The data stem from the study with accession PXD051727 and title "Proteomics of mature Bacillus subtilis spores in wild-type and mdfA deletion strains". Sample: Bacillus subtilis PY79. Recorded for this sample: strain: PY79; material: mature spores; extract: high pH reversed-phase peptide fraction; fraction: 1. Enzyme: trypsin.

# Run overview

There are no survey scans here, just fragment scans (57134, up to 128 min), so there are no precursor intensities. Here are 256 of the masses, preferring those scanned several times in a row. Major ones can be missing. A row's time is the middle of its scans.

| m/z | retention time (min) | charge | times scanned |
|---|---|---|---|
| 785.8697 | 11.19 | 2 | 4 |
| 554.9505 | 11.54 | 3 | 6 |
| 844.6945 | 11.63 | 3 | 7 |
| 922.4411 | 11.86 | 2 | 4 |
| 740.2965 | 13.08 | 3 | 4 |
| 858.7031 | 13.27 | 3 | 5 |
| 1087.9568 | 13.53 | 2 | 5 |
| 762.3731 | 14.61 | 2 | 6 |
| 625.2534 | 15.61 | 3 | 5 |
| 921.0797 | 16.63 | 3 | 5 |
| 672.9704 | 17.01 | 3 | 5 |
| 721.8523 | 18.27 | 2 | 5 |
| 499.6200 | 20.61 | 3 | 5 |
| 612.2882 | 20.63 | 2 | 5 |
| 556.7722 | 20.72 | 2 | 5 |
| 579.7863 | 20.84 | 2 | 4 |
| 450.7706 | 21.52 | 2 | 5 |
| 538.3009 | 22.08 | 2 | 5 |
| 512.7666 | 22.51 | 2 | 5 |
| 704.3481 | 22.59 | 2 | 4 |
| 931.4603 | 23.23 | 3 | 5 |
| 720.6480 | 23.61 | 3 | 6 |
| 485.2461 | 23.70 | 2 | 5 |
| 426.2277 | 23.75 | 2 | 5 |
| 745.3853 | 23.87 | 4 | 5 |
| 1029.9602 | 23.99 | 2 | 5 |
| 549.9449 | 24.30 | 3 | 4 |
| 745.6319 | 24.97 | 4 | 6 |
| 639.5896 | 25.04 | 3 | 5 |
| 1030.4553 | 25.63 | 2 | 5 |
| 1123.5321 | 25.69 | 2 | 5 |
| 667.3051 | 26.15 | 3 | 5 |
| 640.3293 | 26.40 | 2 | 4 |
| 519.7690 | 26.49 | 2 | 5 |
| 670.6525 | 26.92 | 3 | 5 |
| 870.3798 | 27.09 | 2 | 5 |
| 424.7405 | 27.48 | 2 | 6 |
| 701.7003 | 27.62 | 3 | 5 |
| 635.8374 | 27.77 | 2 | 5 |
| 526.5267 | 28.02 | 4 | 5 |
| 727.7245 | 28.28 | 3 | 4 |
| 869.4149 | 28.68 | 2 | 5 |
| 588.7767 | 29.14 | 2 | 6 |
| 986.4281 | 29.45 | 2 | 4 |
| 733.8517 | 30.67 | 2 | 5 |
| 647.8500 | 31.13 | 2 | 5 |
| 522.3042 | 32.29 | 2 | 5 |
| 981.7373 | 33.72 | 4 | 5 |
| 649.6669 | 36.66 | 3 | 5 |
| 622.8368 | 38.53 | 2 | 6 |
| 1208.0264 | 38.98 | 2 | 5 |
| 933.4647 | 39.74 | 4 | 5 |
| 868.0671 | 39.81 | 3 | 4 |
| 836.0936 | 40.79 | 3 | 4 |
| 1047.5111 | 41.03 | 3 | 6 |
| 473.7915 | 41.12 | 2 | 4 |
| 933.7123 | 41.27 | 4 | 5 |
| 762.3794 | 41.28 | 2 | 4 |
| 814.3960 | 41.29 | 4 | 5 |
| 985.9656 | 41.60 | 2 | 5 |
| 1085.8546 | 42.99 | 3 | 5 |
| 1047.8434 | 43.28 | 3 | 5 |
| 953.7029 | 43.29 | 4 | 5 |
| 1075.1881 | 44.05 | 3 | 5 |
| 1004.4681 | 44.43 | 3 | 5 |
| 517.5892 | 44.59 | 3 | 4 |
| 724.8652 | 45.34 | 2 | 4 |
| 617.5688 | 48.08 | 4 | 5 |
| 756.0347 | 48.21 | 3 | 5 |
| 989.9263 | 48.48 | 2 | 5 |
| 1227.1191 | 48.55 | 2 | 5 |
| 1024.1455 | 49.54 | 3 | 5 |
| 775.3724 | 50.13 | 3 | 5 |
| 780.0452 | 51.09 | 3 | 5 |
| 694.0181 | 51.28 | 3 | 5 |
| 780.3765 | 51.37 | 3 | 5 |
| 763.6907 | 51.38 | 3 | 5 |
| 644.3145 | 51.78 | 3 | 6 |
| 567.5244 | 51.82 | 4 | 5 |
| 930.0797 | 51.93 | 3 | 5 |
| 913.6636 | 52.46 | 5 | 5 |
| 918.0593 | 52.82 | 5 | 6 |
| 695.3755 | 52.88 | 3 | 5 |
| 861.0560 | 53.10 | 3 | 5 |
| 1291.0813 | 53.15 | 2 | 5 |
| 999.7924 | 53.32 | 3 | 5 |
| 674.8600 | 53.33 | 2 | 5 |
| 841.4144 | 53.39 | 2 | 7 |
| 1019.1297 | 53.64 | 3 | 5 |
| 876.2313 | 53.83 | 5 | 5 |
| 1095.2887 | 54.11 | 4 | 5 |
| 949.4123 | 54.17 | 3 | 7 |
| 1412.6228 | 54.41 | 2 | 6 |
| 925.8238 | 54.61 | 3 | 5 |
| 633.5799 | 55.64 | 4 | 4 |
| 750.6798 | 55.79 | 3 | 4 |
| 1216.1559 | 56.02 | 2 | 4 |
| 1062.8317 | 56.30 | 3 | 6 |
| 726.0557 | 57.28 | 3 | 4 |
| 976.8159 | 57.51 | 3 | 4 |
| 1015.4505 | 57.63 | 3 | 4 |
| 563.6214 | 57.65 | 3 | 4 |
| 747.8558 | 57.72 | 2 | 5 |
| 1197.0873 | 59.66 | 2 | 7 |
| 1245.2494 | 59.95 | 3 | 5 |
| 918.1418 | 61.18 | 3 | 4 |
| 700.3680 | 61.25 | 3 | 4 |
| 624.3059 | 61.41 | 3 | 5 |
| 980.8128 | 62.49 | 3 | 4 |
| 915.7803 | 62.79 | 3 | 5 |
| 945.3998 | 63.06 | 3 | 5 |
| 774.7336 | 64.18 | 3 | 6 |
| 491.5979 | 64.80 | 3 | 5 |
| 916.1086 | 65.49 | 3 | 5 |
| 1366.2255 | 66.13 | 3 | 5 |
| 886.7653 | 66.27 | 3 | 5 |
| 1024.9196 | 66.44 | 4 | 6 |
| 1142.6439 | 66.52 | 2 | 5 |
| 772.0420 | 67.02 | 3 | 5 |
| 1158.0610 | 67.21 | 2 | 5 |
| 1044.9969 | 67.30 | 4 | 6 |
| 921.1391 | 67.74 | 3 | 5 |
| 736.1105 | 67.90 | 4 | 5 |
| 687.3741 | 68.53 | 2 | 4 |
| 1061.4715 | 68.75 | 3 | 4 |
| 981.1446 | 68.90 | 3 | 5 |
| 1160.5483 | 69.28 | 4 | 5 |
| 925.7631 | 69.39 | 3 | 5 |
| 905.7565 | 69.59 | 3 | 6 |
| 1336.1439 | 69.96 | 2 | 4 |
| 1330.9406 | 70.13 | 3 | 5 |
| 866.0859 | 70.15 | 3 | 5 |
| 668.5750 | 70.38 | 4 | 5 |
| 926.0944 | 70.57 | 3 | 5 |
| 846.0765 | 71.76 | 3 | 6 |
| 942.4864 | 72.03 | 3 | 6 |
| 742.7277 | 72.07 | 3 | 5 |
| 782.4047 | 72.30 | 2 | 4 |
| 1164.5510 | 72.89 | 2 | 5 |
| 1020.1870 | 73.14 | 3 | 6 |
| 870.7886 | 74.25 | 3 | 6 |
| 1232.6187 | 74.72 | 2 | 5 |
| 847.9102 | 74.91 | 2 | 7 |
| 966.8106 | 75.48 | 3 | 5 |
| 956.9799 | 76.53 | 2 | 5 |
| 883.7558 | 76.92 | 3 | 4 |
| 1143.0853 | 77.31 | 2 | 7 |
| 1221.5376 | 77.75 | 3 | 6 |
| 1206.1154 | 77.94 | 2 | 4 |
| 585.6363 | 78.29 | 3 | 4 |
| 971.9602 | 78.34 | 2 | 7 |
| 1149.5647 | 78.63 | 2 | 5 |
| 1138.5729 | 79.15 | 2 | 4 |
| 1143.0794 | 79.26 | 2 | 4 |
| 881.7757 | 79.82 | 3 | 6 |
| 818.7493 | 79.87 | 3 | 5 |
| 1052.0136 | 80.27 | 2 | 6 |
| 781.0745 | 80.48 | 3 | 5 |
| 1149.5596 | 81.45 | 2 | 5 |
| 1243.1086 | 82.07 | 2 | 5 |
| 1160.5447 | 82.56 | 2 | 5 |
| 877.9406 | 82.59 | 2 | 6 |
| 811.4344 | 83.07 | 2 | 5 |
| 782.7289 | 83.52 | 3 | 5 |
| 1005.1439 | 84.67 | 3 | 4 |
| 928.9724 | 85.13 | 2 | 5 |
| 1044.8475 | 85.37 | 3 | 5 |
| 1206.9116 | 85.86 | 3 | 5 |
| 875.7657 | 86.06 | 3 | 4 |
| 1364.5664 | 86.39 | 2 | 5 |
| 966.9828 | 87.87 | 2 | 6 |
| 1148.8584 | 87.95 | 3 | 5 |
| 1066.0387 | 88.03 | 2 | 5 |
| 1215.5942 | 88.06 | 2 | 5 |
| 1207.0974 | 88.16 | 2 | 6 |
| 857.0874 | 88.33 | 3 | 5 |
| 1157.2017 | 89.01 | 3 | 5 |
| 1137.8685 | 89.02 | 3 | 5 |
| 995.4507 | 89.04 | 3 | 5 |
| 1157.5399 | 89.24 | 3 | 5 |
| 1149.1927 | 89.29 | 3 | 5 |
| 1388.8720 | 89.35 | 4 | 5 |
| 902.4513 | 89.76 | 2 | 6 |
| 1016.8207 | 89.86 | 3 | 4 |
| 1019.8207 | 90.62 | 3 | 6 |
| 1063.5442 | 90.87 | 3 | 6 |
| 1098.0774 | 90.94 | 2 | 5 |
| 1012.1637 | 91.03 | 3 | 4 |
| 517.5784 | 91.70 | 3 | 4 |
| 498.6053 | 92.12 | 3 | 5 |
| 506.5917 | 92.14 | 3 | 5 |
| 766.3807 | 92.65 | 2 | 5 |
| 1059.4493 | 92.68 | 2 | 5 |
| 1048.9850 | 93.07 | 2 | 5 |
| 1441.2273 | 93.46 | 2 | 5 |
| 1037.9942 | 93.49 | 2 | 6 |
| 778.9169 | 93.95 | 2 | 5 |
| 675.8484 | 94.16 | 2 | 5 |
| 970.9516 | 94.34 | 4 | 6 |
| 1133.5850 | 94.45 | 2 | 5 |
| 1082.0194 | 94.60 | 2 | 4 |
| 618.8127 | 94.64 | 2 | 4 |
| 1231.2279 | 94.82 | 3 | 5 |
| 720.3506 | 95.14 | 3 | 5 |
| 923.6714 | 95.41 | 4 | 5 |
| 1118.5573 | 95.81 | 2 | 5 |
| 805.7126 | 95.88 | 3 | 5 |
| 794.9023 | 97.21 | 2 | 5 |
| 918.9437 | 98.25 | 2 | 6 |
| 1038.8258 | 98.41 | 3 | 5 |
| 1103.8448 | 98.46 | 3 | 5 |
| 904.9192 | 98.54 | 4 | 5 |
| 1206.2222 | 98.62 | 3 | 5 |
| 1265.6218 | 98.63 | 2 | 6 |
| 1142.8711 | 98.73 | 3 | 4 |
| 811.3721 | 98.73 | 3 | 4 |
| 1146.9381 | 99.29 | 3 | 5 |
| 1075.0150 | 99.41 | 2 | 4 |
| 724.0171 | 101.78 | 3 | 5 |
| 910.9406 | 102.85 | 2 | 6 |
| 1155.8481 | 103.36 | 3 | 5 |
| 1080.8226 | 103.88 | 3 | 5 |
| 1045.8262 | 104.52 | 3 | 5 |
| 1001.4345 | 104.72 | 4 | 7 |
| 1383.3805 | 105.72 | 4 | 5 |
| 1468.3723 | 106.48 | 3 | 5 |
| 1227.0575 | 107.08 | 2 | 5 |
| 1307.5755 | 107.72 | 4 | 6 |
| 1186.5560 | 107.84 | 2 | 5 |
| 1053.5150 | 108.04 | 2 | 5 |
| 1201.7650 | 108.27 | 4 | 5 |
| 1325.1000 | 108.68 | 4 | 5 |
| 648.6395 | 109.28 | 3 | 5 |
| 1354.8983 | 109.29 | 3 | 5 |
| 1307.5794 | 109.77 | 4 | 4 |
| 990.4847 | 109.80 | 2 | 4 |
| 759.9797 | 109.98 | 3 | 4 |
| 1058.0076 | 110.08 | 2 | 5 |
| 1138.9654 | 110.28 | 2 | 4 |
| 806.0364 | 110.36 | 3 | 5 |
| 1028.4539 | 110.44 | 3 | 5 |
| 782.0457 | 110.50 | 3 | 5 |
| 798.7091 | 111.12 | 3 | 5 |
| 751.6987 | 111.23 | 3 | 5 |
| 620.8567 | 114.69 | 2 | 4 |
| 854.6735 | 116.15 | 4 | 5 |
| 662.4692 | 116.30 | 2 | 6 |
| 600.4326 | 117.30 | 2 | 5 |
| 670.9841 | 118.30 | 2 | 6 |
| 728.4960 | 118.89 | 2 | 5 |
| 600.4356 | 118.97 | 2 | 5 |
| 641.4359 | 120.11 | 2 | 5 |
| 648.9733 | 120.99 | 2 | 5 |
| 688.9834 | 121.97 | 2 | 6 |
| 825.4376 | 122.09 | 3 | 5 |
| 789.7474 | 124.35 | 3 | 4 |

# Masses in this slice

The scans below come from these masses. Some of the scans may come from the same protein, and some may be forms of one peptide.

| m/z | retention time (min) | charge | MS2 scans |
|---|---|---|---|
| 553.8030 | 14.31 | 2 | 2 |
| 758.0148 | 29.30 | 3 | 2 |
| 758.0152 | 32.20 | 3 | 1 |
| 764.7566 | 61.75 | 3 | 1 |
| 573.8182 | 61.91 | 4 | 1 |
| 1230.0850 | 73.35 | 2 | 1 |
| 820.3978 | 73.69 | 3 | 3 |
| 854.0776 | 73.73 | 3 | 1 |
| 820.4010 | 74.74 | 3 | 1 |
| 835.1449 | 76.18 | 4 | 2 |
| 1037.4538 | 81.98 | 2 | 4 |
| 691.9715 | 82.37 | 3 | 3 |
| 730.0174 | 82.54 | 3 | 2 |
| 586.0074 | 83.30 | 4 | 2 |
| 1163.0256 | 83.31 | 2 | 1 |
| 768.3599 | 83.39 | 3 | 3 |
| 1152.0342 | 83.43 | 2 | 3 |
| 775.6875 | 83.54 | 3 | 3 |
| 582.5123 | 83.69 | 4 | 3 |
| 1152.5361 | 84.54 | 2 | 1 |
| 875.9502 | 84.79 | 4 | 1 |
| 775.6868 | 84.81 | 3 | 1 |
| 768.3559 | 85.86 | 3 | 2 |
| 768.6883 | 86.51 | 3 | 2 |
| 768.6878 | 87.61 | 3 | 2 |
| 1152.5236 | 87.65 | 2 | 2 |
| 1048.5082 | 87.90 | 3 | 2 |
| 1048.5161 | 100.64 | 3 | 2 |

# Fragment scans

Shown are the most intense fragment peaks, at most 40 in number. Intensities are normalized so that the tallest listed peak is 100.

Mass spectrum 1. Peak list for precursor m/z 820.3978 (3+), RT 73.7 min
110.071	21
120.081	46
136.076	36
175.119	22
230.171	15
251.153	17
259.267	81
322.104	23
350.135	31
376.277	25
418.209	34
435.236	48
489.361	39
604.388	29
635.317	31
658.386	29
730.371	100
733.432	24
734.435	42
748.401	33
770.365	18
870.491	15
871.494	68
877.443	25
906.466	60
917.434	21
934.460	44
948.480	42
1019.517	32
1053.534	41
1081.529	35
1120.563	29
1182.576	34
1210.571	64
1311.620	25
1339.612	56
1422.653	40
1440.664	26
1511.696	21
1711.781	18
Assigned peaks: 120.081 imm F, 136.076 imm Y, 175.119 y1, 230.171 whole tag, 251.153 b2^2, 418.209 y3-17, 435.236 y3, 635.317 y5, 730.371 b4, 748.401 y6, 770.365 b5-17, 877.443 y7, 906.466 a6, 917.434 b6-17, 934.460 b6, 948.480 y8, 1019.517 y9, 1053.534 a7, 1081.529 b7, 1120.563 y10, 1182.576 a8, 1210.571 b8, 1311.620 a9, 1339.612 b9, 1422.653 b10-18, 1440.664 b10, 1511.696 b11, 1711.781 b13
Possible identities:
- (+229.16)-RDNDGFFEETAAEIAEPYR (confidence 0.99)
From: Uncharacterized protein YqfX (yqfX, P54481)

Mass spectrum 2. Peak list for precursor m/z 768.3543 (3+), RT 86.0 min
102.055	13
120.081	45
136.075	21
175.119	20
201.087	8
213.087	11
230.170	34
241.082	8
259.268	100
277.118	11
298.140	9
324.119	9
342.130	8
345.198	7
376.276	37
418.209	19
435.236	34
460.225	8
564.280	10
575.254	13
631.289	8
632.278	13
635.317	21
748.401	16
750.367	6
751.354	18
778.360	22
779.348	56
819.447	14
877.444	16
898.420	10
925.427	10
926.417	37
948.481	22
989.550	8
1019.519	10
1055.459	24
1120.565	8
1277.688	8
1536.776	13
Compared with scan 1, this peptide measures about 156.13 Da lighter. The peaks in common include that scan's y1, y3, y5, y6, y7, y8, y9 and y10.
Assigned peaks: 102.055 imm E, 120.081 imm F, 136.075 imm Y, 175.119 y1, 230.170 whole tag, 298.140 AEP internal, 345.198 b1, 418.209 y3-17, 435.236 y3, 564.280 y4, 631.289 b4, 635.317 y5, 748.401 y6, 750.367 a5, 778.360 b5, 877.444 y7, 925.427 b6, 948.481 y8, 1019.519 y9, 1120.565 y10
Possible identities:
- (+229.16)-DNDGFFEETAAEIAEPYR (confidence 0.90)
From: Uncharacterized protein YqfX (yqfX, P54481)

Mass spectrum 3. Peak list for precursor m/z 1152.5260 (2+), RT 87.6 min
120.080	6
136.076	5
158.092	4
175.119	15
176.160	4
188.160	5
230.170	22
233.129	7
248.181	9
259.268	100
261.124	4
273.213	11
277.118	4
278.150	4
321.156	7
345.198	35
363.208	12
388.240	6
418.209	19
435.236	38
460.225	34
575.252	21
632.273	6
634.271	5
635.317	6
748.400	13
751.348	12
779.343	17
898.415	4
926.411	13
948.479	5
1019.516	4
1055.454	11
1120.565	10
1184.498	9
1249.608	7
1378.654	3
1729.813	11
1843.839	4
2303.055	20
Against scan 2, the neutral mass is about 1.00 Da heavier. Recurring here: scan 2's b1, y1, y3, y5, y6, y8, y9 and y10. Moved by the same mass: scan 2's b4 to 632.273, b5 to 779.343, b6 to 926.411.
Assigned peaks: 120.080 imm F, 136.076 imm Y, 158.092 y1-17, 175.119 y1, 230.170 whole tag, 233.129 PY-28 internal, 261.124 PY internal, 277.118 FE internal, 321.156 y2-17, 345.198 b1, 418.209 y3-17, 435.236 y3, 460.225 b2, 575.252 b3, 632.273 b4, 635.317 y5, 748.400 y6, 751.348 a5, 779.343 b5, 898.415 a6, 926.411 b6, 948.479 y8, 1019.516 y9, 1055.454 b7, 1120.565 y10, 1184.498 b8, 1249.608 y11, 1378.654 y12, 1729.813 y15
Possible identities:
- (+229.16)-DN(+0.98)DGFFEETAAEIAEPYR (confidence 0.99)
From: Uncharacterized protein YqfX (yqfX, P54481)

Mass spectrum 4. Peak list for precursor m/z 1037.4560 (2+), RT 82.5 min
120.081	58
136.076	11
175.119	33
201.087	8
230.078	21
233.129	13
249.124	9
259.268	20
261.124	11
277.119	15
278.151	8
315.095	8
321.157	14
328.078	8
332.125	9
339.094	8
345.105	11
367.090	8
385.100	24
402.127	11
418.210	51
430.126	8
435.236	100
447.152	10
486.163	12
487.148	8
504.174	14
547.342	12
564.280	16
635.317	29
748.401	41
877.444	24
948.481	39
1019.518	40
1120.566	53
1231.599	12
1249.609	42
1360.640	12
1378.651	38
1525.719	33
Relative to scan 2, the neutral mass is about 229.14 Da lighter. Recurring here: that scan's y3, y4, y5, y6, y7, y8, y9 and y10.
Assigned peaks: 120.081 imm F, 136.076 imm Y, 175.119 y1, 201.087 AE internal, 230.078 b2, 233.129 PY-28 internal, 249.124 FE-28 internal, 261.124 PY internal, 277.119 FE internal, 321.157 y2-17, 328.078 b3-17, 345.105 b3, 385.100 b4-17, 402.127 b4, 418.210 y3-17, 435.236 y3, 564.280 y4, 635.317 y5, 748.401 y6, 877.444 y7, 948.481 y8, 1019.518 y9, 1120.566 y10, 1231.599 y11-18, 1249.609 y11, 1360.640 y12-18, 1378.651 y12, 1525.719 y13
Possible identities:
- DNDGFFEETAAEIAEPYR (confidence 0.99)
From: Uncharacterized protein YqfX (yqfX, P54481)

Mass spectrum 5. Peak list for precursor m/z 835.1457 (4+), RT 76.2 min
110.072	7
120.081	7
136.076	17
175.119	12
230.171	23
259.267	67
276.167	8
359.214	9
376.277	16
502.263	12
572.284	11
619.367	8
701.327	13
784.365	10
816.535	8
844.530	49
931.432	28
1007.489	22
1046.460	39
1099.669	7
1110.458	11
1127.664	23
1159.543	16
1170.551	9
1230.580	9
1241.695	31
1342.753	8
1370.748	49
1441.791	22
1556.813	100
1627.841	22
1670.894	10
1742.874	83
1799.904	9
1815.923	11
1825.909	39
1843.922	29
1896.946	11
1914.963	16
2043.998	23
Assigned peaks: 120.081 imm F, 136.076 imm Y, 175.119 y1, 230.171 whole tag, 359.214 b1, 572.284 y4, 701.327 y5, 784.365 y6-64, 816.535 a4, 844.530 b4, 931.432 y7-64, 1046.460 y8-64, 1099.669 a6, 1110.458 y8, 1127.664 b6, 1159.543 y9-64, 1230.580 y10-64, 1241.695 b7, 1342.753 a8, 1370.748 b8, 1441.791 b9, 1556.813 b10, 1627.841 b11, 1742.874 b12, 1815.923 a13, 1825.909 b13-18, 1843.922 b13, 1896.946 b14-18, 1914.963 b14, 2043.998 b15
Possible identities:
- (+229.16)-EAGK(+229.16)PWNEADADTAEAIDFM(+15.99)EYYAR (confidence 0.99)
From: 1-pyrroline-5-carboxylate dehydrogenase 2 (putC, P94391)

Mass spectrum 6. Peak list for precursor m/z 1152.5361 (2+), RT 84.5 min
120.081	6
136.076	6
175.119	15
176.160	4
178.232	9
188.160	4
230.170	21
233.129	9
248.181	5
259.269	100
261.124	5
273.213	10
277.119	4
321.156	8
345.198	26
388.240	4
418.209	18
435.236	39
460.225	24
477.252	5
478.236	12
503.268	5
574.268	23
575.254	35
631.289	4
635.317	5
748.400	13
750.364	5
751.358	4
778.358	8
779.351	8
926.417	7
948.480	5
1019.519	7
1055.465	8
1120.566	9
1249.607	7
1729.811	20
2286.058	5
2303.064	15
Same precursor as scan 3, but 3 min earlier. Shared peaks include that scan's y3, y5, y6, y8, y9, y10, y11 and y15.
Assigned peaks: 120.081 imm F, 136.076 imm Y, 175.119 y1, 230.170 whole tag, 233.129 PY-28 internal, 261.124 PY internal, 277.119 FE internal, 321.156 y2-17, 345.198 b1, 418.209 y3-17, 435.236 y3, 460.225 b2, 575.254 b3, 635.317 y5, 748.400 y6, 926.417 b6, 948.480 y8, 1019.519 y9, 1120.566 y10, 1249.607 y11, 1729.811 y15
Possible identities:
- (+229.16)-DN(+0.98)DGFFEETAAEIAEPYR (confidence 0.65)
- (+229.16)-DNDGFFEETAAEIAEPYR as its M+1 isotope (confidence 0.25)
From: Uncharacterized protein YqfX (yqfX, P54481)

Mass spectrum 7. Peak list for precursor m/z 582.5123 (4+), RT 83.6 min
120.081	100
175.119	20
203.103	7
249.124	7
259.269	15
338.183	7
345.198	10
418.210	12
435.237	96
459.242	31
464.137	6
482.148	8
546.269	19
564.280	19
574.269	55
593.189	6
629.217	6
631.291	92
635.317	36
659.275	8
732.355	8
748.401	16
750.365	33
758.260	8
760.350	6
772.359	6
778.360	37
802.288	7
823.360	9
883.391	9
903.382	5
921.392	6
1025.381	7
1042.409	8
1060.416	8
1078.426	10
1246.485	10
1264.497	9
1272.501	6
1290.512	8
Relative to scan 2, the neutral mass is about 23.98 Da heavier. Shared peaks include that scan's b1, b4, b5, y1, y3, y4, y5 and y6.
Assigned peaks: 120.081 imm F, 175.119 y1, 338.183 y2, 345.198 b1, 418.210 y3-17, 435.237 y3, 459.242 b2, 546.269 a3, 564.280 y4, 574.269 b3, 631.291 b4, 635.317 y5, 748.401 y6, 750.365 a5, 760.350 b5-18, 778.360 b5, 883.391 y7-18
Possible identities:
- (+229.16)-DNDGFFEETAAEIAEPYR with an aluminium ion in place of three protons (+23.958 Da); the site is not settled (confidence 0.90)
From: Uncharacterized protein YqfX (yqfX, P54481)

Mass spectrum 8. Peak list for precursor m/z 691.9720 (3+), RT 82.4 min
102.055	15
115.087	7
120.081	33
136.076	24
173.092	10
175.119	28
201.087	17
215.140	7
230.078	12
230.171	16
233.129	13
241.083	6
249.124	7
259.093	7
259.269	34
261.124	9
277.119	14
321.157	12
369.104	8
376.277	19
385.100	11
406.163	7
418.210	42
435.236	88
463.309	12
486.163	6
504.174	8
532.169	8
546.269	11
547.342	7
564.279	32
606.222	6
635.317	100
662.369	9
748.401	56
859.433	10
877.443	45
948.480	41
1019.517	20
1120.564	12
The same neutral mass as scan 4, at another charge and at about the same time. The peaks in common include scan 4's y3, y4, y5, y6, y7, y8, y9 and y10.
Assigned peaks: 102.055 imm E, 120.081 imm F, 136.076 imm Y, 173.092 TA internal, 175.119 y1, 201.087 AE internal, 230.078 b2, 233.129 PY-28 internal, 241.083 EE-18 internal, 249.124 FE-28 internal, 259.093 EE internal, 261.124 PY internal, 277.119 FE internal, 321.157 y2-17, 385.100 b4-17, 406.163 FEE internal, 418.210 y3-17, 435.236 y3, 532.169 b5-17, 546.269 y4-18, 564.279 y4, 635.317 y5, 748.401 y6, 859.433 y7-18, 877.443 y7, 948.480 y8, 1019.517 y9, 1120.564 y10
Possible identities:
- DNDGFFEETAAEIAEPYR (confidence 0.99)
From: Uncharacterized protein YqfX (yqfX, P54481)

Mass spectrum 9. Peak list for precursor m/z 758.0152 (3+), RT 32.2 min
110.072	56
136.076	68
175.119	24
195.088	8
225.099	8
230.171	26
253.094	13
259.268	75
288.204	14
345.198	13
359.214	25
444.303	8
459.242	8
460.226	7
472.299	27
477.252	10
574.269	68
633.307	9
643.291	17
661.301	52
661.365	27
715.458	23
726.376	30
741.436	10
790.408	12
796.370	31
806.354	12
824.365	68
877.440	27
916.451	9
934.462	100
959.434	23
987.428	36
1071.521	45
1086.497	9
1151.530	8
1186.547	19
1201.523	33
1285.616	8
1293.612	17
Assigned peaks: 110.072 imm H, 136.076 imm Y, 175.119 y1, 195.088 HG internal, 225.099 DH-28 internal, 230.171 whole tag, 253.094 DH internal, 345.198 b1, 459.242 b2, 574.269 b3, 633.307 a4, 643.291 b4-18, 661.301 b4, 661.365 y6, 790.408 y7, 796.370 a5, 824.365 b5, 877.440 y8, 916.451 y9-18, 934.462 y9, 959.434 a6, 987.428 b6, 1071.521 y10, 1086.497 b7, 1186.547 y11, 1201.523 b8, 1285.616 y12
Possible identities:
- (+229.16)-DNN(+0.98)SYYVDHGSEGTNITR (confidence 0.65)
- (+229.16)-DN(+0.98)NSYYVDHGSEGTNITR (confidence 0.35)
From: Uncharacterized protein YqfX (yqfX, P54481)

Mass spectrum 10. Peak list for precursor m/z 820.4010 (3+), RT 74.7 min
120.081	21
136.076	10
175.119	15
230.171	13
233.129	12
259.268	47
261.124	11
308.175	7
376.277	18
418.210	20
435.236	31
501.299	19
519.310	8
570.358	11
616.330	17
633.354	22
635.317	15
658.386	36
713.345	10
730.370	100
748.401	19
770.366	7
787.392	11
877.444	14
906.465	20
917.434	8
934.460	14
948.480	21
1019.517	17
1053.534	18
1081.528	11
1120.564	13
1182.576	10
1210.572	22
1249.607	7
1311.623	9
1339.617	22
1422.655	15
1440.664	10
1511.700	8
The same precursor as scan 1. Shared peaks include that scan's y1, y3, y5, y6, y7, y8, y9 and y10.
Assigned peaks: 120.081 imm F, 136.076 imm Y, 175.119 y1, 230.171 whole tag, 233.129 PY-28 internal, 261.124 PY internal, 308.175 b3^2, 418.210 y3-17, 435.236 y3, 501.299 b2, 635.317 y5, 713.345 b4-17, 730.370 b4, 748.401 y6, 770.366 b5-17, 787.392 b5, 877.444 y7, 906.465 a6, 917.434 b6-17, 934.460 b6, 948.480 y8, 1019.517 y9, 1053.534 a7, 1081.528 b7, 1120.564 y10, 1182.576 a8, 1210.572 b8, 1249.607 y11, 1311.623 a9, 1339.617 b9, 1422.655 b10-18, 1440.664 b10, 1511.700 b11
Possible identities:
- (+229.16)-RDNDGFFEETAAEIAEPYR (confidence 0.90)
From: Uncharacterized protein YqfX (yqfX, P54481)

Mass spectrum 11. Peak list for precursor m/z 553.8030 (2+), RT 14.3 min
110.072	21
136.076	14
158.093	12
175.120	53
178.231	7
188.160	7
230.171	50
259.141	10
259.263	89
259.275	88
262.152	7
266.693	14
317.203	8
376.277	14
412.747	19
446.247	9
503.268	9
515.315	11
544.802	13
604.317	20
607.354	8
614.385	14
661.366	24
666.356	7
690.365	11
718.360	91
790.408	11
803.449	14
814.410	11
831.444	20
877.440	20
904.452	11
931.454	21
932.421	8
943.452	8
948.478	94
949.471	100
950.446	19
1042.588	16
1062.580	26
Assigned peaks: 158.093 y1-17, 175.120 y1, 230.171 whole tag, 259.141 y2-17, 317.203 b1, 446.247 b2, 503.268 b3, 544.802 prec-18^2, 604.317 b4, 661.366 y6, 690.365 a5, 718.360 b5, 790.408 y7, 803.449 a6, 814.410 b6-17, 831.444 b6
Possible identities:
- (+229.16)-SEGTNITR (confidence 0.99)
From: Uncharacterized protein YqfX (yqfX, P54481)

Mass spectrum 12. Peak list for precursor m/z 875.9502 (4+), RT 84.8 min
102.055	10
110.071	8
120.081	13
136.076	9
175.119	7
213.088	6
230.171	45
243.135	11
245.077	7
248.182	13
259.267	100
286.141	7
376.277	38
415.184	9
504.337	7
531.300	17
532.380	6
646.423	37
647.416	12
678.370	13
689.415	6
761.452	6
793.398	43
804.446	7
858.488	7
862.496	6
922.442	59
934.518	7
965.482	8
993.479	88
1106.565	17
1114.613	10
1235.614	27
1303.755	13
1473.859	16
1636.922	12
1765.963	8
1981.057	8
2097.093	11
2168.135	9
Assigned peaks: 102.055 imm E, 120.081 imm F, 136.076 imm Y, 230.171 whole tag, 243.135 LE internal, 245.077 DE internal, 286.141 VAN(+0.98) internal, 376.277 y1, 415.184 EVAN(+0.98) internal, 531.300 b3, 532.380 y2, 646.423 y3, 678.370 b4, 761.452 y4, 793.398 b5, 862.496 y5, 922.442 b6, 965.482 a7, 993.479 b7, 1106.565 b8, 1235.614 b9, 1303.755 y10, 1473.859 y12, 1636.922 y13, 1765.963 y14, 1981.057 y16
Possible identities:
- (+229.16)-VSDFDEALEVAN(+0.98)NTEYGLTGAVITN(+0.98)NRK(+229.16) (confidence 0.45)
- (+229.16)-VSDFDEALEVANN(+0.98)TEYGLTGAVITN(+0.98)NRK(+229.16) (confidence 0.30)
- (+229.16)-VSDFDEALEVANNTEYGLTGAVITN(+0.98)NRK(+229.16) as its M+1 isotope (confidence 0.15)
From: 1-pyrroline-5-carboxylate dehydrogenase 2 (putC, P94391)

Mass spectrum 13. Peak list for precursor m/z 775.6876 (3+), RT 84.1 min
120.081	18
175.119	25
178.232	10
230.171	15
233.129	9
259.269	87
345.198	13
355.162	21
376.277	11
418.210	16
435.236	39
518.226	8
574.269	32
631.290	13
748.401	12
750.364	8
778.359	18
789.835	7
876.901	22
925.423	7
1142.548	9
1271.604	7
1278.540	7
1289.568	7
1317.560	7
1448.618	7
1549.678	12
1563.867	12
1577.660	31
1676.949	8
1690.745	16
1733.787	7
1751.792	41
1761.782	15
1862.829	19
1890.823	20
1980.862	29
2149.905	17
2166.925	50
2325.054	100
Against scan 2, the neutral mass is about 22.00 Da heavier. The peaks in common include scan 2's b1, b4, b5, b6, y1, y3 and y6.
Assigned peaks: 120.081 imm F, 175.119 y1, 230.171 whole tag, 345.198 b1, 418.210 y3-17, 435.236 y3, 574.269 b3, 631.290 b4, 748.401 y6, 750.364 a5, 778.359 b5, 925.423 b6, 1448.618 b11, 1577.660 b12, 1690.745 b13, 1733.787 y15-18, 1751.792 y15, 1761.782 b14, 1862.829 a15, 1890.823 b15, 1980.862 y17, 2325.054 prec
Possible identities:
- (+229.16)-DNDGFFEETAAEIAEPYR with a sodium ion in place of a proton (+21.982 Da); the site is not settled (confidence 0.90)
From: Uncharacterized protein YqfX (yqfX, P54481)

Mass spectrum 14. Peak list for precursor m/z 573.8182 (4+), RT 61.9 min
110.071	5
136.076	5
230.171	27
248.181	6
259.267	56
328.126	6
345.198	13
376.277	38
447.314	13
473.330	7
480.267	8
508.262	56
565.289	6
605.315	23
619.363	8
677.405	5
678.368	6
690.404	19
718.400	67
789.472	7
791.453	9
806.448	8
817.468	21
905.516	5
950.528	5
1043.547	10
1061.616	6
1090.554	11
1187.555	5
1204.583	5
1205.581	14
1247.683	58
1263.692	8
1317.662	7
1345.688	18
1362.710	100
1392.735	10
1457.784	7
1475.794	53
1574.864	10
Assigned peaks: 136.076 imm Y, 230.171 whole tag, 345.198 b1, 376.277 y1, 447.314 y2, 480.267 a2, 508.262 b2, 605.315 b3, 677.405 y4, 690.404 a4, 718.400 b4, 789.472 a5, 806.448 y5, 817.468 b5, 905.516 y6, 1061.616 y7, 1247.683 y9, 1345.688 y10-17, 1362.710 y10, 1457.784 y11-18, 1475.794 y11, 1574.864 y12
Possible identities:
- (+229.16)-DYPLVIN(+0.98)GERVETEAK(+229.16) (confidence 0.90)
From: 1-pyrroline-5-carboxylate dehydrogenase 2 (putC, P94391)

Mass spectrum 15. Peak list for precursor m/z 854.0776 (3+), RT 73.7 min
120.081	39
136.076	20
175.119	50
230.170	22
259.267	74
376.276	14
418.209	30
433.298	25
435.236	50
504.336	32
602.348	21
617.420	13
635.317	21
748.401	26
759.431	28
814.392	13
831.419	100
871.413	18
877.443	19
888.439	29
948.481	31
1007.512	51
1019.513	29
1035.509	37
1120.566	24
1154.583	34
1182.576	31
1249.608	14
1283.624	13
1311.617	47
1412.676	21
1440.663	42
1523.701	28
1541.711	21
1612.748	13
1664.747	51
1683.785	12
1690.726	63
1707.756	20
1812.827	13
Compared with scan 10, the neutral mass is about 101.03 Da heavier. The peaks in common include that scan's y3, y5, y6, y7, y8, y9, y10 and y11. Shifted by that mass: that scan's b4 to 831.419 (b5 here), b5 to 888.439 (b6 here), b6 to 1035.509 (b7 here), b7 to 1182.576 (b8 here), b8 to 1311.617 (b9 here).
Assigned peaks: 120.081 imm F, 136.076 imm Y, 175.119 y1, 230.170 whole tag, 418.209 y3-17, 435.236 y3, 602.348 b3, 635.317 y5, 748.401 y6, 814.392 b5-17, 831.419 b5, 871.413 b6-17, 877.443 y7, 888.439 b6, 948.481 y8, 1007.512 a7, 1019.513 y9, 1035.509 b7, 1120.566 y10, 1154.583 a8, 1182.576 b8, 1249.608 y11, 1283.624 a9, 1311.617 b9, 1412.676 a10, 1440.663 b10, 1523.701 b11-18, 1541.711 b11, 1612.748 b12, 1683.785 b13, 1812.827 b14
Possible identities:
- (+229.16)-TRDNDGFFEETAAEIAEPYR (confidence 0.99)
From: Uncharacterized protein YqfX (yqfX, P54481)

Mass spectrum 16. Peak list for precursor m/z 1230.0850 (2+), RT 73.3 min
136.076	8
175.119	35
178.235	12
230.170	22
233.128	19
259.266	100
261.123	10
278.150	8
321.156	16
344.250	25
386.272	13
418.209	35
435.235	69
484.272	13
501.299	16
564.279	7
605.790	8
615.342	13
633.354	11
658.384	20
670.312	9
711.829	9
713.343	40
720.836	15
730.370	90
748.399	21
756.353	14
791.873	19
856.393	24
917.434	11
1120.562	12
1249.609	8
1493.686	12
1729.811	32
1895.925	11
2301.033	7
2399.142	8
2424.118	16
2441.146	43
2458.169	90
Same neutral mass as scan 1, in a different charge state and at about the same time. Recurring here: scan 1's b4, y1, y3, y6 and y10.
Assigned peaks: 136.076 imm Y, 175.119 y1, 230.170 whole tag, 233.128 PY-28 internal, 261.123 PY internal, 321.156 y2-17, 386.272 b1, 418.209 y3-17, 435.235 y3, 484.272 b2-17, 501.299 b2, 564.279 y4, 615.342 b3, 670.312 b9^2, 711.829 b10-18^2, 713.343 b4-17, 720.836 b10^2, 730.370 b4, 748.399 y6, 756.353 b11^2, 791.873 b12^2, 856.393 b13^2, 917.434 b6-17, 1120.562 y10, 1249.609 y11, 1493.686 b11-18, 1729.811 y15
Possible identities:
- (+229.16)-RDNDGFFEETAAEIAEPYR (confidence 0.99)
From: Uncharacterized protein YqfX (yqfX, P54481)

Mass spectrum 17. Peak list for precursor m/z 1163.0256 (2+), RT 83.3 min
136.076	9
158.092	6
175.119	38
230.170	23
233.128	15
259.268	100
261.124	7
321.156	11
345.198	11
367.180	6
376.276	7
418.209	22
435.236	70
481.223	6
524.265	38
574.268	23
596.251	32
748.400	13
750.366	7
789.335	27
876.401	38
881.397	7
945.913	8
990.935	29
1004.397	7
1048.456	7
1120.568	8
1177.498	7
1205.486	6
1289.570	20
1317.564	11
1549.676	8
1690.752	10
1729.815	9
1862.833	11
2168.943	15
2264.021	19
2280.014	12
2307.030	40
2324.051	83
Assigned peaks: 136.076 imm Y, 158.092 y1-17, 175.119 y1, 230.170 whole tag, 321.156 y2-17, 345.198 b1, 418.209 y3-17, 435.236 y3, 574.268 b3, 748.400 y6, 876.401 y15^2, 990.935 y17^2, 1120.568 y10, 1177.498 a8, 1205.486 b8, 1690.752 b13
Possible identities:
- (+229.16)-DNDGFFEETAAEIAEPYR + a sodium ion in place of a proton (+21.982 Da) (site open) (confidence 0.40)
From: Uncharacterized protein YqfX (yqfX, P54481), if the peptide is right

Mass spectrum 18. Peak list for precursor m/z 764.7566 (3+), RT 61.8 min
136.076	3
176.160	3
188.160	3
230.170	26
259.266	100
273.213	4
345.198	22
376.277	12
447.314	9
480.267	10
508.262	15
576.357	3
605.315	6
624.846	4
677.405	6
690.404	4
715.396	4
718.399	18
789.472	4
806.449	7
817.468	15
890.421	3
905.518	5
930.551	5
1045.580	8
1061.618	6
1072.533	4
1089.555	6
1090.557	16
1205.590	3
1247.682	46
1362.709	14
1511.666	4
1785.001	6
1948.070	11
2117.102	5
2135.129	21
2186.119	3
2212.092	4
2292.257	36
Same neutral mass as scan 14, at another charge and at about the same time. Recurring here: that scan's y1, y2, y4, y5, y6, y7, y9 and y10.
Assigned peaks: 136.076 imm Y, 230.170 whole tag, 345.198 b1, 376.277 y1, 447.314 y2, 480.267 a2, 508.262 b2, 576.357 y3, 605.315 b3, 677.405 y4, 690.404 a4, 718.399 b4, 789.472 a5, 806.449 y5, 817.468 b5, 905.518 y6, 930.551 b6, 1045.580 b7, 1061.618 y7, 1247.682 y9, 1362.709 y10, 1785.001 y14, 1948.070 y15, 2292.257 prec
Possible identities:
- (+229.16)-DYPLVIN(+0.98)GERVETEAK(+229.16) (confidence 0.99)
From: 1-pyrroline-5-carboxylate dehydrogenase 2 (putC, P94391)

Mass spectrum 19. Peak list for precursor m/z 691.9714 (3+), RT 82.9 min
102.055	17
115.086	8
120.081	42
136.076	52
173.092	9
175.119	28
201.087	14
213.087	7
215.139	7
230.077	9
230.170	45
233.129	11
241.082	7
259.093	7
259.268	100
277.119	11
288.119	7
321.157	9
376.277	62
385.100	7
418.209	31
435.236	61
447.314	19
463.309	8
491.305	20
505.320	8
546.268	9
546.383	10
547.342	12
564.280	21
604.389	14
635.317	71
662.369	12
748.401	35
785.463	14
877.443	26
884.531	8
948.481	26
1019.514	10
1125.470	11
Same precursor as scan 8. Recurring here: scan 8's y1, y3, y4, y5, y6, y7, y8 and y9.
Assigned peaks: 102.055 imm E, 120.081 imm F, 136.076 imm Y, 173.092 TA internal, 175.119 y1, 201.087 AE internal, 230.077 b2, 241.082 EE-18 internal, 259.093 EE internal, 277.119 FE internal, 321.157 y2-17, 385.100 b4-17, 418.209 y3-17, 435.236 y3, 546.268 y4-18, 564.280 y4, 635.317 y5, 748.401 y6, 877.443 y7, 948.481 y8, 1019.514 y9
Possible identities:
- DNDGFFEETAAEIAEPYR (confidence 0.99)
From: Uncharacterized protein YqfX (yqfX, P54481)

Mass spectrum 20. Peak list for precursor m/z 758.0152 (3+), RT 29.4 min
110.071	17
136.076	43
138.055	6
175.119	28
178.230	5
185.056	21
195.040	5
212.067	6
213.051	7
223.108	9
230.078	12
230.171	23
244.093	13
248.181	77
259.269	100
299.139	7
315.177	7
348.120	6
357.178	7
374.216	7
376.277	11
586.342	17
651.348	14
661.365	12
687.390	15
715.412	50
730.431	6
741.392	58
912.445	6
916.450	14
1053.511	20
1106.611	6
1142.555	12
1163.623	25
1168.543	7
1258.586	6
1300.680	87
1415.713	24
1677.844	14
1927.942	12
Assigned peaks: 110.071 imm H, 136.076 imm Y, 175.119 y1, 230.171 whole tag, 661.365 y6, 916.450 y9-18, 1053.511 y10-18, 1168.543 y11-18
Possible identities:
- (+229.16)-DNN(+0.98)SYYVDHGSEGTNITR (confidence 0.30)
- (+229.16)-DN(+0.98)NSYYVDHGSEGTNITR (confidence 0.20)
From: Uncharacterized protein YqfX (yqfX, P54481), if the peptide is right

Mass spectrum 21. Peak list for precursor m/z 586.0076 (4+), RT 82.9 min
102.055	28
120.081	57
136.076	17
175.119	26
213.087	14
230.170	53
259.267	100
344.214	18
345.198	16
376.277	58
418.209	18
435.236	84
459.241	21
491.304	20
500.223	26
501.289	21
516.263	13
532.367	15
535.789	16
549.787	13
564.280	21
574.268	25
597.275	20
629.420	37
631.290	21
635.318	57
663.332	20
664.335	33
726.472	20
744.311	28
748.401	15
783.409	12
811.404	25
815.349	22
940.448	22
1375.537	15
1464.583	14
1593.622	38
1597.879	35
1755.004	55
Compared with scan 2, this peptide measures about 37.96 Da heavier. The peaks in common include that scan's b1, b4, y1, y3, y4, y5 and y6.
Assigned peaks: 102.055 imm E, 120.081 imm F, 136.076 imm Y, 175.119 y1, 230.170 whole tag, 345.198 b1, 418.209 y3-17, 435.236 y3, 459.241 b2, 564.280 y4, 574.268 b3, 631.290 b4, 635.318 y5, 748.401 y6, 1375.537 b10-18, 1464.583 b11, 1593.622 b12
Possible identities:
- (+229.16)-DNDGFFEETAAEIAEPYR with a calcium ion in place of two protons (+37.947 Da); the site is not settled (confidence 0.90)
From: Uncharacterized protein YqfX (yqfX, P54481)

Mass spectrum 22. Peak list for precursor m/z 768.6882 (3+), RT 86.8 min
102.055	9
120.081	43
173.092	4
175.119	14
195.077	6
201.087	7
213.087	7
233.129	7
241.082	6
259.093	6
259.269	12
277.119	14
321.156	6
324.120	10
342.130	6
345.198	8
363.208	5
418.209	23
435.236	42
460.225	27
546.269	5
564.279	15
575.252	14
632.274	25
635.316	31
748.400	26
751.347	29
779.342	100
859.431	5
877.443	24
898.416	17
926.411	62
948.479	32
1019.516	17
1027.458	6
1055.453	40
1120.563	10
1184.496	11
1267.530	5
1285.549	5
The same neutral mass as scan 3, at another charge. Recurring here: that scan's b8, y1, y3, y5, y6, y8, y9 and y10.
Assigned peaks: 102.055 imm E, 120.081 imm F, 173.092 TA internal, 175.119 y1, 201.087 AE internal, 241.082 EE-18 internal, 259.093 EE internal, 277.119 FE internal, 321.156 y2-17, 345.198 b1, 418.209 y3-17, 435.236 y3, 460.225 b2, 546.269 y4-18, 564.279 y4, 575.252 b3, 632.274 b4, 635.316 y5, 748.400 y6, 751.347 a5, 779.342 b5, 859.431 y7-18, 877.443 y7, 898.416 a6, 926.411 b6, 948.479 y8, 1019.516 y9, 1027.458 a7, 1055.453 b7, 1120.563 y10, 1184.496 b8, 1267.530 b9-18, 1285.549 b9
Possible identities:
- (+229.16)-DN(+0.98)DGFFEETAAEIAEPYR (confidence 0.99)
From: Uncharacterized protein YqfX (yqfX, P54481)

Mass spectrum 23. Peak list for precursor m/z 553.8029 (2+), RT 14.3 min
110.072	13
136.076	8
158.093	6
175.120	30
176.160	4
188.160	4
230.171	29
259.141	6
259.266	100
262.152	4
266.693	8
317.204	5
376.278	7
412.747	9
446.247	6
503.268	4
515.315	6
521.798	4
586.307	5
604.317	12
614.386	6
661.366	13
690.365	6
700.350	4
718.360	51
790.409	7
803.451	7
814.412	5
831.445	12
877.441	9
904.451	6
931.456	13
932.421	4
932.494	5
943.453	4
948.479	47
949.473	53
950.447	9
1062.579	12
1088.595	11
Same precursor as scan 11 and at about the same time. The peaks in common include scan 11's b2, b3, b4, b5, b6, y1, y6 and y7.
Assigned peaks: 158.093 y1-17, 175.120 y1, 230.171 whole tag, 259.141 y2-17, 317.204 b1, 446.247 b2, 503.268 b3, 586.307 b4-18, 604.317 b4, 661.366 y6, 690.365 a5, 700.350 b5-18, 718.360 b5, 790.409 y7, 803.451 a6, 814.412 b6-17, 831.445 b6, 932.494 b7
Possible identities:
- (+229.16)-SEGTNITR (confidence 0.99)
From: Uncharacterized protein YqfX (yqfX, P54481)

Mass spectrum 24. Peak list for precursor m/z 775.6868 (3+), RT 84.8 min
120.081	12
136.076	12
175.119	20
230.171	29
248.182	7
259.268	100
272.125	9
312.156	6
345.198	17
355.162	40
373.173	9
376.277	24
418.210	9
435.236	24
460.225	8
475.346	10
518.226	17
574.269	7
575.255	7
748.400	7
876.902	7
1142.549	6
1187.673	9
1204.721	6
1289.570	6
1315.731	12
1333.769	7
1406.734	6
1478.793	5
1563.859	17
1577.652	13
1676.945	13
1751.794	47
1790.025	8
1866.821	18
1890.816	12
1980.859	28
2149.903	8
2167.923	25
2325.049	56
Assigned peaks: 120.081 imm F, 136.076 imm Y, 175.119 y1, 230.171 whole tag, 272.125 AAE internal, 345.198 b1, 373.173 TAAE internal, 418.210 y3-17, 435.236 y3, 574.269 b3, 748.400 y6, 1577.652 b12, 1751.794 y15, 1866.821 y16, 1890.816 b15, 1980.859 y17, 2325.049 prec
Possible identities:
- (+229.16)-DNDGFFEETAAEIAEPYR and a sodium ion in place of a proton (+21.982 Da), position not fixed by the fragments (confidence 0.40)
From: Uncharacterized protein YqfX (yqfX, P54481), if the peptide is right

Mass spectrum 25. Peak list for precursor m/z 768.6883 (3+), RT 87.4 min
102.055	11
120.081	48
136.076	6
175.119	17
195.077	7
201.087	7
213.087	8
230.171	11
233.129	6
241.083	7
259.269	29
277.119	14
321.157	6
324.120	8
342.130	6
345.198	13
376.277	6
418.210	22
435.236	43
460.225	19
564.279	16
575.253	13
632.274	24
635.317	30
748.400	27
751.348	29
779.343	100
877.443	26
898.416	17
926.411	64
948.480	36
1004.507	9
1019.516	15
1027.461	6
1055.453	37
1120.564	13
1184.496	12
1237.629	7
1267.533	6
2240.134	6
Same precursor as scan 22. Shared peaks include scan 22's y3, y4, y5, y6, y7, y8, y9 and y10.
Assigned peaks: 102.055 imm E, 120.081 imm F, 136.076 imm Y, 175.119 y1, 201.087 AE internal, 230.171 whole tag, 277.119 FE internal, 321.157 y2-17, 345.198 b1, 418.210 y3-17, 435.236 y3, 460.225 b2, 564.279 y4, 575.253 b3, 632.274 b4, 635.317 y5, 748.400 y6, 751.348 a5, 779.343 b5, 877.443 y7, 898.416 a6, 926.411 b6, 948.480 y8, 1019.516 y9, 1027.461 a7, 1055.453 b7, 1120.564 y10, 1184.496 b8, 1267.533 b9-18
Possible identities:
- (+229.16)-DN(+0.98)DGFFEETAAEIAEPYR (confidence 0.99)
From: Uncharacterized protein YqfX (yqfX, P54481)

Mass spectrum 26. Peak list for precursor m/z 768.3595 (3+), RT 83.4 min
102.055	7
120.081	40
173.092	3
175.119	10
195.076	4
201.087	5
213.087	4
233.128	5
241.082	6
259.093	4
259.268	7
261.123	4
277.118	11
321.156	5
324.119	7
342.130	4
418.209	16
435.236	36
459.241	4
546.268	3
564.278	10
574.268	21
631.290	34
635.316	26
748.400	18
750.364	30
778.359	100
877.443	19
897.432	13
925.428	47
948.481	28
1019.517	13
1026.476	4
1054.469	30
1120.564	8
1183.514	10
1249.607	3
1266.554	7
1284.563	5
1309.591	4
The same precursor as scan 2, but 3 min earlier. Shared peaks include that scan's y3, y4, y5, y6, y7, y8, y9 and y10.
Assigned peaks: 102.055 imm E, 120.081 imm F, 173.092 TA internal, 175.119 y1, 201.087 AE internal, 233.128 PY-28 internal, 241.082 EE-18 internal, 259.093 EE internal, 261.123 PY internal, 277.118 FE internal, 321.156 y2-17, 418.209 y3-17, 435.236 y3, 459.241 b2, 546.268 a3, 564.278 y4, 574.268 b3, 631.290 b4, 635.316 y5, 748.400 y6, 750.364 a5, 778.359 b5, 877.443 y7, 897.432 a6, 925.428 b6, 948.481 y8, 1019.517 y9, 1026.476 a7, 1054.469 b7, 1120.564 y10, 1183.514 b8, 1249.607 y11, 1266.554 b9-18, 1284.563 b9
Possible identities:
- (+229.16)-DNDGFFEETAAEIAEPYR (confidence 0.99)
From: Uncharacterized protein YqfX (yqfX, P54481)

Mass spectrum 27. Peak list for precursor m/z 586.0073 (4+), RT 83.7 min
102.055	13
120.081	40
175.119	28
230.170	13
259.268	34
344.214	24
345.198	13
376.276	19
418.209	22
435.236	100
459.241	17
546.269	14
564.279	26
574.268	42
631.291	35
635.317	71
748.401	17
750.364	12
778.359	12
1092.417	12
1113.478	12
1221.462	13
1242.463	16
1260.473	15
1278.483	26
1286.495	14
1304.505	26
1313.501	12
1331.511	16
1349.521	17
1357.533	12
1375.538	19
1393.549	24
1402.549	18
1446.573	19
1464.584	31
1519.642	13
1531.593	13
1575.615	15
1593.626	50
The same precursor as scan 21. Shared peaks include that scan's b4, b11, b12, y1, y3, y4, y5 and y6.
Assigned peaks: 102.055 imm E, 120.081 imm F, 175.119 y1, 230.170 whole tag, 345.198 b1, 418.209 y3-17, 435.236 y3, 459.241 b2, 546.269 a3, 564.279 y4, 574.268 b3, 631.291 b4, 635.317 y5, 748.401 y6, 750.364 a5, 778.359 b5, 1092.417 b7, 1221.462 b8, 1304.505 b9-18, 1375.538 b10-18, 1393.549 b10, 1446.573 b11-18, 1464.584 b11, 1575.615 b12-18, 1593.626 b12
Possible identities:
- (+229.16)-DNDGFFEETAAEIAEPYR and a calcium ion in place of two protons (+37.947 Da), position not fixed by the fragments (confidence 0.90)
From: Uncharacterized protein YqfX (yqfX, P54481)

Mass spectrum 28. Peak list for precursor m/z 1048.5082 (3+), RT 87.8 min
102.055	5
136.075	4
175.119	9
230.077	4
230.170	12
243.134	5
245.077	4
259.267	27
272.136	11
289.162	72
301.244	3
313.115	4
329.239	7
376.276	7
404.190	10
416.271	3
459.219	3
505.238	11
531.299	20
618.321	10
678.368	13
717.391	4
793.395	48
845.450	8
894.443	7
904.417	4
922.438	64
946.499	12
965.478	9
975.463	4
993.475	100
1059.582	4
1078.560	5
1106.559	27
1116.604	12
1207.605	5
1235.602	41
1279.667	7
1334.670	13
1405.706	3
Assigned peaks: 102.055 imm E, 136.075 imm Y, 175.119 y1, 230.077 NN(+0.98) internal, 230.170 whole tag, 243.134 LE internal, 245.077 DE internal, 272.136 y2-17, 289.162 y2, 301.244 a1, 329.239 b1, 404.190 y3, 416.271 b2, 505.238 y4, 531.299 b3, 618.321 y5, 678.368 b4, 717.391 y6, 793.395 b5, 845.450 y8, 894.443 a6, 922.438 b6, 946.499 y9, 965.478 a7, 975.463 b7-18, 993.475 b7, 1059.582 y10, 1078.560 a8, 1106.559 b8, 1116.604 y11, 1207.605 a9, 1235.602 b9, 1279.667 y12, 1334.670 b10, 1405.706 b11
Possible identities:
- (+229.16)-VSDFDEALEVANN(+0.98)TEYGLTGAVITN(+0.98)NR (confidence 0.45)
- (+229.16)-VSDFDEALEVAN(+0.98)NTEYGLTGAVITN(+0.98)NR (confidence 0.45)
- (+229.16)-VSDFDEALEVANNTEYGLTGAVITN(+0.98)NR as its M+1 isotope (confidence 0.05)
From: 1-pyrroline-5-carboxylate dehydrogenase 2 (putC, P94391)

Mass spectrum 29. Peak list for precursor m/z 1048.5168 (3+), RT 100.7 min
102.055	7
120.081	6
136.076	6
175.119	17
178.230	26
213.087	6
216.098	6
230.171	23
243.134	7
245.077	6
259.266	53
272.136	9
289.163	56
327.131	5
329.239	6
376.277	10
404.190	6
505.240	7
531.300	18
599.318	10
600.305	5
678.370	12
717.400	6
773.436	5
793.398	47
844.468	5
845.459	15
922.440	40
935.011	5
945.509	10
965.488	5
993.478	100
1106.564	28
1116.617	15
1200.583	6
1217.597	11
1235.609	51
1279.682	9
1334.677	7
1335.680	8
Assigned peaks: 102.055 imm E, 120.081 imm F, 136.076 imm Y, 175.119 y1, 216.098 NT internal, 230.171 whole tag, 243.134 LE internal, 245.077 DE internal, 272.136 y2-17, 289.163 y2, 329.239 b1, 404.190 y3, 505.240 y4, 531.300 b3, 678.370 b4, 717.400 y6, 793.398 b5, 845.459 y8, 922.440 b6, 965.488 a7, 993.478 b7, 1106.564 b8, 1116.617 y11, 1217.597 b9-18, 1235.609 b9, 1279.682 y12, 1334.677 b10, 1335.680 b10 13C
Possible identities:
- (+229.16)-VSDFDEALEVANNTEYGLTGAVITN(+0.98)NR as its M+1 isotope (confidence 0.85)
From: 1-pyrroline-5-carboxylate dehydrogenase 2 (putC, P94391)

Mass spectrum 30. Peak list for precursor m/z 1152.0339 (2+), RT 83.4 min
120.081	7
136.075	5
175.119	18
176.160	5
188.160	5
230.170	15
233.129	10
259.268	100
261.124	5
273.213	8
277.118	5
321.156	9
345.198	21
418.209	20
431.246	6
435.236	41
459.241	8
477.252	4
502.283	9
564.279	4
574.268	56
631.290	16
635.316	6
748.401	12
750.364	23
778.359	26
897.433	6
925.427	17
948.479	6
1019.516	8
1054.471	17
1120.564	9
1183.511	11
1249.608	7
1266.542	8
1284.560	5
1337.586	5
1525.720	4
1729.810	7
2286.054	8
Same neutral mass as scan 26, at another charge and at about the same time. Recurring here: scan 26's y3, y4, y5, y6, y8, y9, y10 and y11.
Assigned peaks: 120.081 imm F, 136.075 imm Y, 175.119 y1, 230.170 whole tag, 233.129 PY-28 internal, 261.124 PY internal, 277.118 FE internal, 321.156 y2-17, 345.198 b1, 418.209 y3-17, 431.246 a2, 435.236 y3, 459.241 b2, 564.279 y4, 574.268 b3, 631.290 b4, 635.316 y5, 748.401 y6, 750.364 a5, 778.359 b5, 897.433 a6, 925.427 b6, 948.479 y8, 1019.516 y9, 1054.471 b7, 1120.564 y10, 1183.511 b8, 1249.608 y11, 1266.542 b9-18, 1284.560 b9, 1337.586 b10-18, 1525.720 y13, 1729.810 y15
Possible identities:
- (+229.16)-DNDGFFEETAAEIAEPYR (confidence 0.99)
From: Uncharacterized protein YqfX (yqfX, P54481)

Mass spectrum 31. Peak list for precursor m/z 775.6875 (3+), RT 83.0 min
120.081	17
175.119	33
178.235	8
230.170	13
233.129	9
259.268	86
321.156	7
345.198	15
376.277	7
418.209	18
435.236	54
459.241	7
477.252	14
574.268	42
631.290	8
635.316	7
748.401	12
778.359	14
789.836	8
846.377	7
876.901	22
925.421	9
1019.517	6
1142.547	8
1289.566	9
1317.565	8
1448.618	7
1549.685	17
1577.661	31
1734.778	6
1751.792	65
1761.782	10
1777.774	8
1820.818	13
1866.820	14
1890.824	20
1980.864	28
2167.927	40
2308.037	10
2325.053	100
The same precursor as scan 13. A modification may sit on another residue here, which would move the fragments between the two sites. Recurring here: that scan's b12, b14, b15, y1, y3, y6, y15 and y17.
Assigned peaks: 120.081 imm F, 175.119 y1, 230.170 whole tag, 321.156 y2-17, 345.198 b1, 418.209 y3-17, 435.236 y3, 459.241 b2, 574.268 b3, 631.290 b4, 635.316 y5, 748.401 y6, 778.359 b5, 925.421 b6, 1019.517 y9, 1448.618 b11, 1577.661 b12, 1734.778 y15-17, 1751.792 y15, 1761.782 b14, 1866.820 y16, 1890.824 b15, 1980.864 y17, 2325.053 prec
Possible identities:
- (+229.16)-DNDGFFEETAAEIAEPYR + a sodium ion in place of a proton (+21.982 Da) (site open) (confidence 0.90)
From: Uncharacterized protein YqfX (yqfX, P54481)

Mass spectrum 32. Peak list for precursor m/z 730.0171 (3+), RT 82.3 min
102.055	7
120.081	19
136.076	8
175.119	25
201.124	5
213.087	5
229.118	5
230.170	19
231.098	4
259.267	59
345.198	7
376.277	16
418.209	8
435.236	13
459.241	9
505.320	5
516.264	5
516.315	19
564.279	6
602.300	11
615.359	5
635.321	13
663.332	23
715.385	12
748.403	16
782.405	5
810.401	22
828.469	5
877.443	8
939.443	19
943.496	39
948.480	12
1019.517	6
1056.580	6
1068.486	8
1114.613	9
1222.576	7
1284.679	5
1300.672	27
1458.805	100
Compared with scan 4, the neutral mass is about 114.13 Da heavier. The peaks in common include that scan's y1, y3, y4, y5, y6, y7, y8 and y9. Shifted by that mass: that scan's b3 to 459.241 (b2 here), b4 to 516.264 (b3 here).
Assigned peaks: 102.055 imm E, 120.081 imm F, 136.076 imm Y, 175.119 y1, 230.170 whole tag, 418.209 y3-17, 435.236 y3, 459.241 b2, 516.264 b3, 564.279 y4, 635.321 y5, 663.332 b4, 748.403 y6, 782.405 a5, 810.401 b5, 877.443 y7, 939.443 b6, 948.480 y8, 1019.517 y9, 1068.486 b7
Possible identities:
- (+229.16)-NDGFFEETAAEIAEPYR (confidence 0.98)
From: Uncharacterized protein YqfX (yqfX, P54481)

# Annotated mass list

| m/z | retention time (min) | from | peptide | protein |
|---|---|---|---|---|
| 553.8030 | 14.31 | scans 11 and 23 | (+229.16)-SEGTNITR | yqfX |
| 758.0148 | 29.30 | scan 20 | (+229.16)-DNN(+0.98)SYYVDHGSEGTNITR (only a guess) | yqfX, if the peptide is right |
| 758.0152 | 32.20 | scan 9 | (+229.16)-DNN(+0.98)SYYVDHGSEGTNITR (site uncertain) | yqfX |
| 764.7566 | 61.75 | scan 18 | (+229.16)-DYPLVIN(+0.98)GERVETEAK(+229.16) | putC |
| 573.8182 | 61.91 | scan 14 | (+229.16)-DYPLVIN(+0.98)GERVETEAK(+229.16) | putC |
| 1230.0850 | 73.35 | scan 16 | (+229.16)-RDNDGFFEETAAEIAEPYR | yqfX |
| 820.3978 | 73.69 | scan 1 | (+229.16)-RDNDGFFEETAAEIAEPYR | yqfX |
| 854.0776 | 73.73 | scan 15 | (+229.16)-TRDNDGFFEETAAEIAEPYR | yqfX |
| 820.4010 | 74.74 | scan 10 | (+229.16)-RDNDGFFEETAAEIAEPYR | yqfX |
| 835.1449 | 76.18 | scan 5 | (+229.16)-EAGK(+229.16)PWNEADADTAEAIDFM(+15.99)EYYAR | putC |
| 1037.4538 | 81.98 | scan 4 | DNDGFFEETAAEIAEPYR | yqfX |
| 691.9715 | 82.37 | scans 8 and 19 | DNDGFFEETAAEIAEPYR | yqfX |
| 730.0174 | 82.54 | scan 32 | (+229.16)-NDGFFEETAAEIAEPYR | yqfX |
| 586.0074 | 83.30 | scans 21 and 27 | (+229.16)-DNDGFFEETAAEIAEPYR with a calcium ion in place of two protons (+37.947 Da); the site is not settled | yqfX |
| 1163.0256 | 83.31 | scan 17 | (+229.16)-DNDGFFEETAAEIAEPYR plus a sodium ion in place of a proton (+21.982 Da), site not determined (only a guess) | yqfX, if the peptide is right |
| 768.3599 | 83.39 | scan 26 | (+229.16)-DNDGFFEETAAEIAEPYR | yqfX |
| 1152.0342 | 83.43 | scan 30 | (+229.16)-DNDGFFEETAAEIAEPYR | yqfX |
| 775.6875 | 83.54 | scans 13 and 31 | (+229.16)-DNDGFFEETAAEIAEPYR with a sodium ion in place of a proton (+21.982 Da) (unlocalised) | yqfX |
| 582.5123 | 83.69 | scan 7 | (+229.16)-DNDGFFEETAAEIAEPYR with an aluminium ion in place of three protons (+23.958 Da); the site is not settled | yqfX |
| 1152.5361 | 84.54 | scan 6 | (+229.16)-DN(+0.98)DGFFEETAAEIAEPYR (uncertain) | yqfX |
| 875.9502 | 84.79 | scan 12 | (+229.16)-VSDFDEALEVAN(+0.98)NTEYGLTGAVITN(+0.98)NRK(+229.16) (modification uncertain) | putC |
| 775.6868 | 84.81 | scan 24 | (+229.16)-DNDGFFEETAAEIAEPYR with a sodium ion in place of a proton (+21.982 Da) (unlocalised) (only a guess) | yqfX, if the peptide is right |
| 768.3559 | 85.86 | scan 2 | (+229.16)-DNDGFFEETAAEIAEPYR | yqfX |
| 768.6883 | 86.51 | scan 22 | (+229.16)-DN(+0.98)DGFFEETAAEIAEPYR | yqfX |
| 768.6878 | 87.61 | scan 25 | (+229.16)-DN(+0.98)DGFFEETAAEIAEPYR | yqfX |
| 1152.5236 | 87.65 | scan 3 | (+229.16)-DN(+0.98)DGFFEETAAEIAEPYR | yqfX |
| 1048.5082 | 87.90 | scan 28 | (+229.16)-VSDFDEALEVANN(+0.98)TEYGLTGAVITN(+0.98)NR (modification uncertain) | putC |
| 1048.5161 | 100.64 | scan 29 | (+229.16)-VSDFDEALEVANNTEYGLTGAVITN(+0.98)NR as its M+1 isotope | putC |

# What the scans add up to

- Scans 1, 2, 3, 4, 6, 7, 8, 9, 10, 11, 13, 15, 16, 19, 21, 22, 23, 25, 26, 27, 30, 31 and 32: 6 peptides of Uncharacterized protein YqfX (yqfX, P54481). These scans cover residues 11-46 of its 129 residues. Scans 17, 20 and 24 may belong here too.
- Scans 5, 12, 14, 18, 28 and 29: 4 peptides of 1-pyrroline-5-carboxylate dehydrogenase 2 (putC, P94391). These scans cover residues 36-51, 122-146 and 427-454 of its 515 residues.